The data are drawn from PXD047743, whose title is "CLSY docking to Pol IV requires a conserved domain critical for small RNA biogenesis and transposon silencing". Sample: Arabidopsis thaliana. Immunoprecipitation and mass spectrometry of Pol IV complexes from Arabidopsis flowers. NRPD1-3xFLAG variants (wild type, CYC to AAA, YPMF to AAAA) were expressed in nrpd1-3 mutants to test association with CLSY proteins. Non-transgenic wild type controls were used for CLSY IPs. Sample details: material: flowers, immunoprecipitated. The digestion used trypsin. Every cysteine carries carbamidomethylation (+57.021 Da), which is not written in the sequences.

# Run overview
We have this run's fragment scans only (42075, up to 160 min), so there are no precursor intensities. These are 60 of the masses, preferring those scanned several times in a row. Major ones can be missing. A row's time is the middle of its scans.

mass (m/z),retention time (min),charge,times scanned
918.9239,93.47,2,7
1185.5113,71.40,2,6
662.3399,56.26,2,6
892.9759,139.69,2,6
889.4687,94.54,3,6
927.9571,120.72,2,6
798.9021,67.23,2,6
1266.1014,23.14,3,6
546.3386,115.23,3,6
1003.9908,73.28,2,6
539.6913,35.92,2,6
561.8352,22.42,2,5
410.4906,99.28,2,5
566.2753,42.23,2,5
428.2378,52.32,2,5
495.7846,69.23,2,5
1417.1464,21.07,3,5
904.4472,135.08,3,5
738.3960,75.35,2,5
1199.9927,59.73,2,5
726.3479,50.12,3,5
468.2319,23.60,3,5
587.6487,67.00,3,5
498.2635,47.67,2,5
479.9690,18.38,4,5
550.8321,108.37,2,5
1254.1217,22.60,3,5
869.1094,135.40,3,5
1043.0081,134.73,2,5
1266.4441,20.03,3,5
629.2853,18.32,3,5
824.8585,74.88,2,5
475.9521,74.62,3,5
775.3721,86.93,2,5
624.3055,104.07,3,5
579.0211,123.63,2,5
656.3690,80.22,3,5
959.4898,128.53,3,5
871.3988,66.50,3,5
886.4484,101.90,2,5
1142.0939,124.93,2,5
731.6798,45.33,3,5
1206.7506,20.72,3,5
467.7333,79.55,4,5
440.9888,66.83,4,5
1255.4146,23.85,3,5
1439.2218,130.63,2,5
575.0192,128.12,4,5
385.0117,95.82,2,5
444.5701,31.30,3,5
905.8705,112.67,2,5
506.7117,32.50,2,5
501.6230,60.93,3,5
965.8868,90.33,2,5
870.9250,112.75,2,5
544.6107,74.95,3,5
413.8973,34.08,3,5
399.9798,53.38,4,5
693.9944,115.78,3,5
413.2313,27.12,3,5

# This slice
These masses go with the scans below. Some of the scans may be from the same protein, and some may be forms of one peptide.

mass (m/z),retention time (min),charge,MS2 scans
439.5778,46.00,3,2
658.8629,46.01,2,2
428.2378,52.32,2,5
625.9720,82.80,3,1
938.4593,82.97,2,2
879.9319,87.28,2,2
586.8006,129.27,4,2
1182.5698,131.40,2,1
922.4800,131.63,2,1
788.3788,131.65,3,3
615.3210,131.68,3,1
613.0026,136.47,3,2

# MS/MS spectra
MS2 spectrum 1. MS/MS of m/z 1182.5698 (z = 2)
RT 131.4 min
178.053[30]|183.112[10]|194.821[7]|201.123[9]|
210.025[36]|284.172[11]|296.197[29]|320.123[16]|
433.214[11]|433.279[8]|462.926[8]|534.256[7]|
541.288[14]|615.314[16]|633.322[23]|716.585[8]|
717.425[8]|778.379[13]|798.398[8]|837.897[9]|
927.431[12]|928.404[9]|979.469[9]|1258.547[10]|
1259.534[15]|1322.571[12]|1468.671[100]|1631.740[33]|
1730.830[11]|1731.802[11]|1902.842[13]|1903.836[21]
Ranking:
#1 VTLFGDVYPLSEDEQEWAHK isolated at M+1: 99%
Protein: Pyridoxamine 5'-phosphate oxidase family protein (At3g21140, Q8L637)
Identified fragments: 1468.671 = y12+ | 1631.740 = y13+ | 296.197 = b3-H2O+ | 633.322 = b6+ | 1903.836 = y16+ isotope | 615.314 = b6-H2O+ | 320.123 = int FGD | 541.288 = y4+ | 1902.842 = y16+ | 927.431 = y7+ | 284.172 = y2+ | 1730.830 = y14+ | 183.112 = b2-H2O+ | 1258.547 = y10+ | 201.123 = b2+ | 798.398 = y6+

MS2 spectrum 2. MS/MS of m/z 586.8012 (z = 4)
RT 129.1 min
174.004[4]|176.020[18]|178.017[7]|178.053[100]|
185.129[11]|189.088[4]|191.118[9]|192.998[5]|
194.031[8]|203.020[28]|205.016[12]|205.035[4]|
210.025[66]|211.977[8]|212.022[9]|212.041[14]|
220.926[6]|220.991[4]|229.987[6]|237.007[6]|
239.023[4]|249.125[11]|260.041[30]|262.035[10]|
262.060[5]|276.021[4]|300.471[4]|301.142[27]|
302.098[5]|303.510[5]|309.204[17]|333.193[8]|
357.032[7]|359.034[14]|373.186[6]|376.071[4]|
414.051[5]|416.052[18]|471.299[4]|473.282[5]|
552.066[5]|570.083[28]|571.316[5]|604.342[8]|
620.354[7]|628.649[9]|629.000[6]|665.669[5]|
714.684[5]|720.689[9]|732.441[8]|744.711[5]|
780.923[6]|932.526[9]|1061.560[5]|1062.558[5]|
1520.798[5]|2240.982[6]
Ranking:
#1 LAFEEGHGVETLEEAKSALWK: 90%
Protein: Pyridoxamine 5'-phosphate oxidase family protein (At3g21140, Q8L637)
Identified fragments: 185.129 = b2+ | 720.689 = y19+++ | 628.649 = y17+++ | 932.526 = y8+ | 333.193 = y2+ | 732.441 = y6+ | 604.342 = y5+ | 780.923 = y14++ | 1062.558 = y9+ isotope | 1061.560 = y9+

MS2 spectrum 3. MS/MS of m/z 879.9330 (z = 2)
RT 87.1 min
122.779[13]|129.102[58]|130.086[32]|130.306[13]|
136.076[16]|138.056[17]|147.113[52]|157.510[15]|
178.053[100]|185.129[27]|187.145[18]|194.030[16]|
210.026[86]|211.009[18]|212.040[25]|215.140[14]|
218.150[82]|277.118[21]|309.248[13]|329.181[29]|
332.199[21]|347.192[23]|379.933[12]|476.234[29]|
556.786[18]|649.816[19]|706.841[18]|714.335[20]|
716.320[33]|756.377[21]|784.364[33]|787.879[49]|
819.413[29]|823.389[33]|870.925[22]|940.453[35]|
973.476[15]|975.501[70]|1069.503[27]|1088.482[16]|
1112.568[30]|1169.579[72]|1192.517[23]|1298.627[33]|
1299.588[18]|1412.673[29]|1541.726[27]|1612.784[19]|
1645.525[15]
Against scan 2, the neutral mass is about 585.32 Da lighter. The peaks in common include scan 2's b2+. Shifted by that mass: scan 2's y6+ to 147.113 (y1+ here), y8+ to 347.192 (y3+ here), y9+ to 476.234 (y4+ here).
Ranking:
#1 LAFEEGHGVETLEEAK: 99%
Protein: Pyridoxamine 5'-phosphate oxidase family protein (At3g21140, Q8L637)
Identified fragments: 218.150 = y2+ | 1169.579 = y11+ | 975.501 = y9+ | 129.102 = y1-H2O+ | 147.113 = y1+ | 787.879 = y14++ | 940.453 = b9+ | 784.364 = b7+ | 1298.627 = y12+ | 823.389 = y15++ | 130.086 = y1-NH3+ | 1112.568 = y10+ | 476.234 = y4+ | 329.181 = y3-H2O+ | 819.413 = y7+ | 1412.673 = b13+ | 1541.726 = b14+ | 1069.503 = b10+ | 185.129 = b2+ | 347.192 = y3+ | 870.925 = prec-H2O++ | 277.118 = int FE | 332.199 = b3+ | 714.335 = y13++ | 649.816 = y12++ | 187.145 = int TL-CO | 706.841 = b13++ | 556.786 = y10++ | 215.140 = int TL

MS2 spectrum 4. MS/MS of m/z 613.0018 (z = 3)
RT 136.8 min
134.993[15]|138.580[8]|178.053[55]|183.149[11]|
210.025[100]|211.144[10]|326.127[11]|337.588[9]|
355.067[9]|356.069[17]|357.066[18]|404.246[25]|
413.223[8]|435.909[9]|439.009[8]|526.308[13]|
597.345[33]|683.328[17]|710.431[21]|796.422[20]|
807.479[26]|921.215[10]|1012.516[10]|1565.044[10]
Ranking:
#1 MGHPIFLFSPLAIHTR: 99%
Protein: Pyridoxamine 5'-phosphate oxidase family protein (At3g21140, Q8L637)
Identified fragments: 597.345 = y5+ | 807.479 = y7+ | 404.246 = y7++ | 710.431 = y6+ | 796.422 = b7+ | 683.328 = b6+ | 526.308 = y4+ | 326.127 = b3+ | 1012.516 = b9-H2O+ | 413.223 = y3+

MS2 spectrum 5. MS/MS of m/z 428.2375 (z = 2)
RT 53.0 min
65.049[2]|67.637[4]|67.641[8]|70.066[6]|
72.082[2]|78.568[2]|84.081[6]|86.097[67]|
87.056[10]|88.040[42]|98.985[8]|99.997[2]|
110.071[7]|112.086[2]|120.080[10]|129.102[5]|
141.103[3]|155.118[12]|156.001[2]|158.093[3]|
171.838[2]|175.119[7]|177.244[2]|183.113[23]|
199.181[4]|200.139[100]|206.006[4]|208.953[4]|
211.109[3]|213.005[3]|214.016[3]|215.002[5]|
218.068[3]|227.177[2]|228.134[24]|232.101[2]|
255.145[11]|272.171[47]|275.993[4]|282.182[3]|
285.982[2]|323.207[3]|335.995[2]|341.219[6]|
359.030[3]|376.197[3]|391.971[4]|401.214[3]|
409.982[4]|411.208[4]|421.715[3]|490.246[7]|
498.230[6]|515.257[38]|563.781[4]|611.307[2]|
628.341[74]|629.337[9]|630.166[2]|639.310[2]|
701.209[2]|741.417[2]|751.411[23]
Ranking:
#1 NLLNEPR: 99%
Protein: Pyridoxamine 5'-phosphate oxidase family protein (At3g21140, Q8L637)
Identified fragments: 200.139 = a2+ | 628.341 = y5+ | 86.097 = immonium L/I | 272.171 = y2+ | 515.257 = y4+ | 228.134 = b2+ | 255.145 = y2-NH3+ | 87.056 = a1+ | 175.119 = y1+ | 341.219 = b3+ | 70.066 = immonium P | 498.230 = y4-NH3+ | 199.181 = int LL-CO | 211.109 = b2-NH3+ | 323.207 = b3-H2O+ | 401.214 = y3+ | 158.093 = y1-NH3+ | 227.177 = int LL | 112.086 = immonium R-NH3

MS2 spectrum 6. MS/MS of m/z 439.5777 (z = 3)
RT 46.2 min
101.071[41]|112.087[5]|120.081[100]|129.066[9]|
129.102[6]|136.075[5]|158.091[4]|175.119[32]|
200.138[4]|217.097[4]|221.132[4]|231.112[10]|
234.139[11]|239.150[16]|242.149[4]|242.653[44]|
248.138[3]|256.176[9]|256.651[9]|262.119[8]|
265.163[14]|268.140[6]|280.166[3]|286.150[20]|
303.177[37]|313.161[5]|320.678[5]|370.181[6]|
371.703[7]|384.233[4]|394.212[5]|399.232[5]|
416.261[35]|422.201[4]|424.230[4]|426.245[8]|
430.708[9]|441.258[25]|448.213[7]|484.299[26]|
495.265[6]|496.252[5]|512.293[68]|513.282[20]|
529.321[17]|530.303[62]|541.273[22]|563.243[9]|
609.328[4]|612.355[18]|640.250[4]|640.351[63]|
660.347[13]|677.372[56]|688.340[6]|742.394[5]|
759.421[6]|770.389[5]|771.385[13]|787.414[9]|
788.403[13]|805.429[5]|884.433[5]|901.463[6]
Ranking:
#1 VRQGAQFNIQR: 99%
Protein: Pyridoxamine 5'-phosphate oxidase family protein (At3g21140, Q8L637)
Identified fragments: 120.081 = b2-NH3++ | 512.293 = b5+ | 640.351 = b6+ | 530.303 = y4+ | 677.372 = y5+ | 101.071 = immonium Q | 303.177 = y2+ | 416.261 = y3+ | 175.119 = y1+ | 484.299 = a5+ | 441.258 = b4+ | 513.282 = y4-NH3+ | 286.150 = y2-NH3+ | 612.355 = a6+ | 239.150 = b2-NH3+ | 660.347 = y5-NH3+ | 788.403 = y6-NH3+ | 787.414 = b7+ | 129.066 = int GA | 256.176 = b2+ | 256.651 = b5++ | 262.119 = int FN | 759.421 = a7+ | 901.463 = b8+ | 495.265 = b5-NH3+ | 399.232 = y3-NH3+ | 805.429 = y6+ | 320.678 = b6++ | 884.433 = b8-NH3+ | 394.212 = b7++ | 112.087 = immonium R-NH3 | 770.389 = b7-NH3+ | 424.230 = b4-NH3+ | 221.132 = b4++ | 242.149 = int IQ | 609.328 = y10++ | 158.091 = y1-NH3+ | 384.233 = b3+ | 248.138 = b5-NH3++

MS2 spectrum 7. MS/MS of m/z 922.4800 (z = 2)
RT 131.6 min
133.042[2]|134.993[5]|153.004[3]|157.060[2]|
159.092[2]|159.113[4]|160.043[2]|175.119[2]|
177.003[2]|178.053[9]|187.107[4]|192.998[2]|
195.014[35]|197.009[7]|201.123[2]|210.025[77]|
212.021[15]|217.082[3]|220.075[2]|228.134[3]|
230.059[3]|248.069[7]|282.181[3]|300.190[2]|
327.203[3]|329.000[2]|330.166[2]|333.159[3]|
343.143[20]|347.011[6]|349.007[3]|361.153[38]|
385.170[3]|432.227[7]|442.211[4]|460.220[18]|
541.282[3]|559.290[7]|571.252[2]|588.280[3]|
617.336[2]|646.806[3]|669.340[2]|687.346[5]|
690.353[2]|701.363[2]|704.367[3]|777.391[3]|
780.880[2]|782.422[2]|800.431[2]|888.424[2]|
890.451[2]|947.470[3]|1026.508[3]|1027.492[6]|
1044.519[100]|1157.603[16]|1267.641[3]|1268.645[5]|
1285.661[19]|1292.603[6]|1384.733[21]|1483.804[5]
Ranking:
#1 CSLVVQIPGWSGLSNAR: 99%
Protein: Pyridoxamine 5'-phosphate oxidase family protein (At3g21140, Q8L637)
Identified fragments: 1044.519 = y10+ | 361.153 = b3+ | 1384.733 = y13+ | 343.143 = b3-H2O+ | 1285.661 = y12+ | 460.220 = b4+ | 1157.603 = y11+ | 248.069 = b2+ | 559.290 = b5+ | 432.227 = a4+ | 1027.492 = y10-NH3+ | 687.346 = b6+ | 1483.804 = y14+ | 1268.645 = y12-NH3+ | 442.211 = b4-H2O+ | 230.059 = b2-H2O+ | 704.367 = y7+ | 333.159 = a3+ | 947.470 = y9+ | 228.134 = int VQ | 1026.508 = y10-H2O+ | 282.181 = int SLV-H2O | 327.203 = int VVQ | 541.282 = b5-H2O+ | 1267.641 = y12-H2O+ | 133.042 = a1+ | 617.336 = y6+ | 800.431 = b7+ | 300.190 = int SLV | 201.123 = int SL | 669.340 = b6-H2O+ | 175.119 = y1+ | 159.092 = immonium W | 890.451 = y8+ | 782.422 = b7-H2O+ | 220.075 = a2+

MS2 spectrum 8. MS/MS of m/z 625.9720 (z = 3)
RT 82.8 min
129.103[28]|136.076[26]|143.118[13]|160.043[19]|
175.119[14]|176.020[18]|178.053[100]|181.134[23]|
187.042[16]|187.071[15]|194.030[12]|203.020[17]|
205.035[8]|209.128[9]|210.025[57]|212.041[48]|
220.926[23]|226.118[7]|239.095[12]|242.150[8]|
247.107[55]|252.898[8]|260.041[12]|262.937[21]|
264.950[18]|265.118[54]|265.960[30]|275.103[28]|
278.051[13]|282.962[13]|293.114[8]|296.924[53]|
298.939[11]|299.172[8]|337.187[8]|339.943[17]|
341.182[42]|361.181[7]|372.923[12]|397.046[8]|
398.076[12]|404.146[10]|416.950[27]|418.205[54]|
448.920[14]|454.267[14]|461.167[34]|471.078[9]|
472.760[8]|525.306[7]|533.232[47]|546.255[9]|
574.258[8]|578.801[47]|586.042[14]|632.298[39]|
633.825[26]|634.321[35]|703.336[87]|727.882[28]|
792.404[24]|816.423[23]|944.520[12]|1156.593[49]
Ranking:
#1 EYEGLQPDKIAVDGGER: 99%
Protein: Pyridoxamine 5'-phosphate oxidase family protein (At3g21140, Q8L637)
Identified fragments: 703.336 = y7+ | 265.118 = a2+ | 418.205 = y4+ | 1156.593 = y11+ | 578.801 = y11++ | 533.232 = y5+ | 341.182 = int PDK | 632.298 = y6+ | 634.321 = y12-NH3++ | 461.167 = b4-H2O+ | 727.882 = y14++ | 275.103 = b2-H2O+ | 633.825 = y12-H2O++ | 136.076 = immonium Y | 792.404 = y15++ | 816.423 = y8+ | 187.071 = int EG | 175.119 = y1+ | 454.267 = int PDKI | 944.520 = y9+ | 404.146 = b3-H2O+ | 242.150 = int LQ | 574.258 = b5-H2O+ | 472.760 = y9++ | 299.172 = int GLQ | 293.114 = b2+ | 226.118 = int QP | 361.181 = y3+ | 525.306 = int PDKIA

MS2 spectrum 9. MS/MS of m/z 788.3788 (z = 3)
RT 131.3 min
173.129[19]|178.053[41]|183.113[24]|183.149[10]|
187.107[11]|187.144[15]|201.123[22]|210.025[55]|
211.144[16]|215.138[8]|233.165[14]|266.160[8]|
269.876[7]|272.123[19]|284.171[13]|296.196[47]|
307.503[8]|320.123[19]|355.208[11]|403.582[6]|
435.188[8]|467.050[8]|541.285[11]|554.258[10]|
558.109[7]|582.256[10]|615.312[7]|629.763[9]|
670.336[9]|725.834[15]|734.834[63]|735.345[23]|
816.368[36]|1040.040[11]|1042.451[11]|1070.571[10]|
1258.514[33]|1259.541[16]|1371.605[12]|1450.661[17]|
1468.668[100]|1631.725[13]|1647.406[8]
Ranking:
#1 VTLFGDVYPLSEDEQEWAHK: 99%
Protein: Pyridoxamine 5'-phosphate oxidase family protein (At3g21140, Q8L637)
Identified fragments: 1468.668 = y12+ | 734.834 = y12++ | 296.196 = b3-H2O+ | 816.368 = y13++ | 1258.514 = y10+ | 183.113 = b2-H2O+ | 201.123 = b2+ | 173.129 = a2+ | 272.123 = int GDV | 320.123 = int FGD | 1450.661 = y12-H2O+ | 211.144 = int PL | 187.144 = int TL-CO | 725.834 = y12-H2O++ | 284.171 = y2+ | 1631.725 = y13+ | 1371.605 = y11+ | 1042.451 = y8+ | 355.208 = y3+ | 541.285 = y4+ | 183.149 = int PL-CO | 670.336 = y5+ | 629.763 = y10++ | 215.138 = int TL | 435.188 = int GDVY | 266.160 = y2-H2O+ | 615.312 = b6-H2O+

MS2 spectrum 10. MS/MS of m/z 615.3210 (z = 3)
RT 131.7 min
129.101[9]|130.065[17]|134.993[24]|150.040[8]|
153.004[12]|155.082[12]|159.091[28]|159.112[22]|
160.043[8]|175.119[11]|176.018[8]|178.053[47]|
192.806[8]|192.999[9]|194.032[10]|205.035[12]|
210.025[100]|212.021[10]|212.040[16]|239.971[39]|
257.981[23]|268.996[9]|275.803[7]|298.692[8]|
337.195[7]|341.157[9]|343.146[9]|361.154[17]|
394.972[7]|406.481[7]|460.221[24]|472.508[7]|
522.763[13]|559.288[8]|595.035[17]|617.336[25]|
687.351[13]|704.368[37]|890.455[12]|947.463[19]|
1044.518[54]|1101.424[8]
The same neutral mass as scan 7, in a different charge state and at about the same time. Shared peaks include that scan's b5+, b6+, y1+, y6+, y7+, y8+, y9+ and y10+.
Ranking:
#1 CSLVVQIPGWSGLSNAR: 99%
Protein: Pyridoxamine 5'-phosphate oxidase family protein (At3g21140, Q8L637)
Identified fragments: 1044.518 = y10+ | 704.368 = y7+ | 159.091 = immonium W | 617.336 = y6+ | 460.221 = b4+ | 947.463 = y9+ | 361.154 = b3+ | 687.351 = b6+ | 522.763 = y10++ | 890.455 = y8+ | 175.119 = y1+ | 343.146 = b3-H2O+ | 559.288 = b5+

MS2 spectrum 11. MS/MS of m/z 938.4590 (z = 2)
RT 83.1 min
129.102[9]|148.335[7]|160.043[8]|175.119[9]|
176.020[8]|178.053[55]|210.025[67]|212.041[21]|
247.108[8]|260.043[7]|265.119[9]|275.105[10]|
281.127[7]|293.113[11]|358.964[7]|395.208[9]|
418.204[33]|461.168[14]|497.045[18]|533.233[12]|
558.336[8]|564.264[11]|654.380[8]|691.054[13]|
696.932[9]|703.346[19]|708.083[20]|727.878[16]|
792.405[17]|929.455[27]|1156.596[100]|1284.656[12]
Same neutral mass as scan 8, at another charge and at about the same time. The peaks in common include scan 8's b2+, y1+, y4+, y5+, y11+, y14++ and y15++.
Ranking:
#1 EYEGLQPDKIAVDGGER: 99%
Protein: Pyridoxamine 5'-phosphate oxidase family protein (At3g21140, Q8L637)
Identified fragments: 1156.596 = y11+ | 418.204 = y4+ | 929.455 = prec-H2O++ | 792.405 = y15++ | 727.878 = y14++ | 461.168 = b4-H2O+ | 1284.656 = y12+ | 533.233 = y5+ | 293.113 = b2+ | 275.105 = b2-H2O+ | 175.119 = y1+ | 265.119 = a2+

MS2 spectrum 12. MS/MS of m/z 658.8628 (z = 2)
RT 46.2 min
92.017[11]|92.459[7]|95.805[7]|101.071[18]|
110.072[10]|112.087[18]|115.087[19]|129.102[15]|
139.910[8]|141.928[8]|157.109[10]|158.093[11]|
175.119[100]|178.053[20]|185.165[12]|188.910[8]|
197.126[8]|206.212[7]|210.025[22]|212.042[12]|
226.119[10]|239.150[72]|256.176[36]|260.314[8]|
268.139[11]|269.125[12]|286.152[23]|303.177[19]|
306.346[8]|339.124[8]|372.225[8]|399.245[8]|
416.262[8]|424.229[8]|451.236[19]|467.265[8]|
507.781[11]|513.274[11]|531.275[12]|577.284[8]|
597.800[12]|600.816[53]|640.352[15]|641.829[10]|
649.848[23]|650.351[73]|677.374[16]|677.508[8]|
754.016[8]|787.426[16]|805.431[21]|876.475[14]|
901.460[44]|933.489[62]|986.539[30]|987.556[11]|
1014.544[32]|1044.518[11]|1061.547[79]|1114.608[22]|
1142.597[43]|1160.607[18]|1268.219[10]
The same neutral mass as scan 6, at another charge and at about the same time. Shared peaks include scan 6's b6+, b7+, b8+, y1+, y2+, y3+, y5+ and y6+.
Ranking:
#1 VRQGAQFNIQR: 99%
Protein: Pyridoxamine 5'-phosphate oxidase family protein (At3g21140, Q8L637)
Identified fragments: 175.119 = y1+ | 1061.547 = y9+ | 650.351 = prec-NH3++ | 239.150 = b2-NH3+ | 933.489 = y8+ | 600.816 = y10-NH3++ | 901.460 = b8+ | 1142.597 = b10+ | 256.176 = b2+ | 1014.544 = b9+ | 286.152 = y2-NH3+ | 1114.608 = a10+ | 805.431 = y6+ | 451.236 = b8++ | 303.177 = y2+ | 112.087 = immonium R-NH3 | 101.071 = immonium Q | 787.426 = b7+ | 677.374 = y5+ | 640.352 = b6+ | 876.475 = y7+ | 531.275 = y9++ | 1044.518 = y9-NH3+ | 158.093 = y1-NH3+ | 513.274 = y4-NH3+ | 507.781 = b9++ | 157.109 = y1-H2O+ | 416.262 = y3+ | 424.229 = b4-NH3+

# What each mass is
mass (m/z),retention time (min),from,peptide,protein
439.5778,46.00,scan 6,VRQGAQFNIQR,Pyridoxamine 5'-phosphate oxidase family protein (Q8L637)
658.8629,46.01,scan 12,VRQGAQFNIQR,Pyridoxamine 5'-phosphate oxidase family protein (Q8L637)
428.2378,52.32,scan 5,NLLNEPR,Pyridoxamine 5'-phosphate oxidase family protein (Q8L637)
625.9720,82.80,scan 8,EYEGLQPDKIAVDGGER,Pyridoxamine 5'-phosphate oxidase family protein (Q8L637)
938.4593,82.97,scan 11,EYEGLQPDKIAVDGGER,Pyridoxamine 5'-phosphate oxidase family protein (Q8L637)
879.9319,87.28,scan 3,LAFEEGHGVETLEEAK,Pyridoxamine 5'-phosphate oxidase family protein (Q8L637)
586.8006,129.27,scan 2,LAFEEGHGVETLEEAKSALWK,Pyridoxamine 5'-phosphate oxidase family protein (Q8L637)
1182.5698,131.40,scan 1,VTLFGDVYPLSEDEQEWAHK isolated at M+1,Pyridoxamine 5'-phosphate oxidase family protein (Q8L637)
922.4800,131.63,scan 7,CSLVVQIPGWSGLSNAR,Pyridoxamine 5'-phosphate oxidase family protein (Q8L637)
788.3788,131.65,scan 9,VTLFGDVYPLSEDEQEWAHK,Pyridoxamine 5'-phosphate oxidase family protein (Q8L637)
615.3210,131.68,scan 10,CSLVVQIPGWSGLSNAR,Pyridoxamine 5'-phosphate oxidase family protein (Q8L637)
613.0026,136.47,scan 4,MGHPIFLFSPLAIHTR,Pyridoxamine 5'-phosphate oxidase family protein (Q8L637)

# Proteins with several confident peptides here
- Scans 1, 2, 3, 4, 5, 6, 7, 8, 9, 10, 11 and 12: 8 peptides of Pyridoxamine 5'-phosphate oxidase family protein (At3g21140, Q8L637). These scans cover residues 186-245, 289-305 and 345-376 of its 387 residues.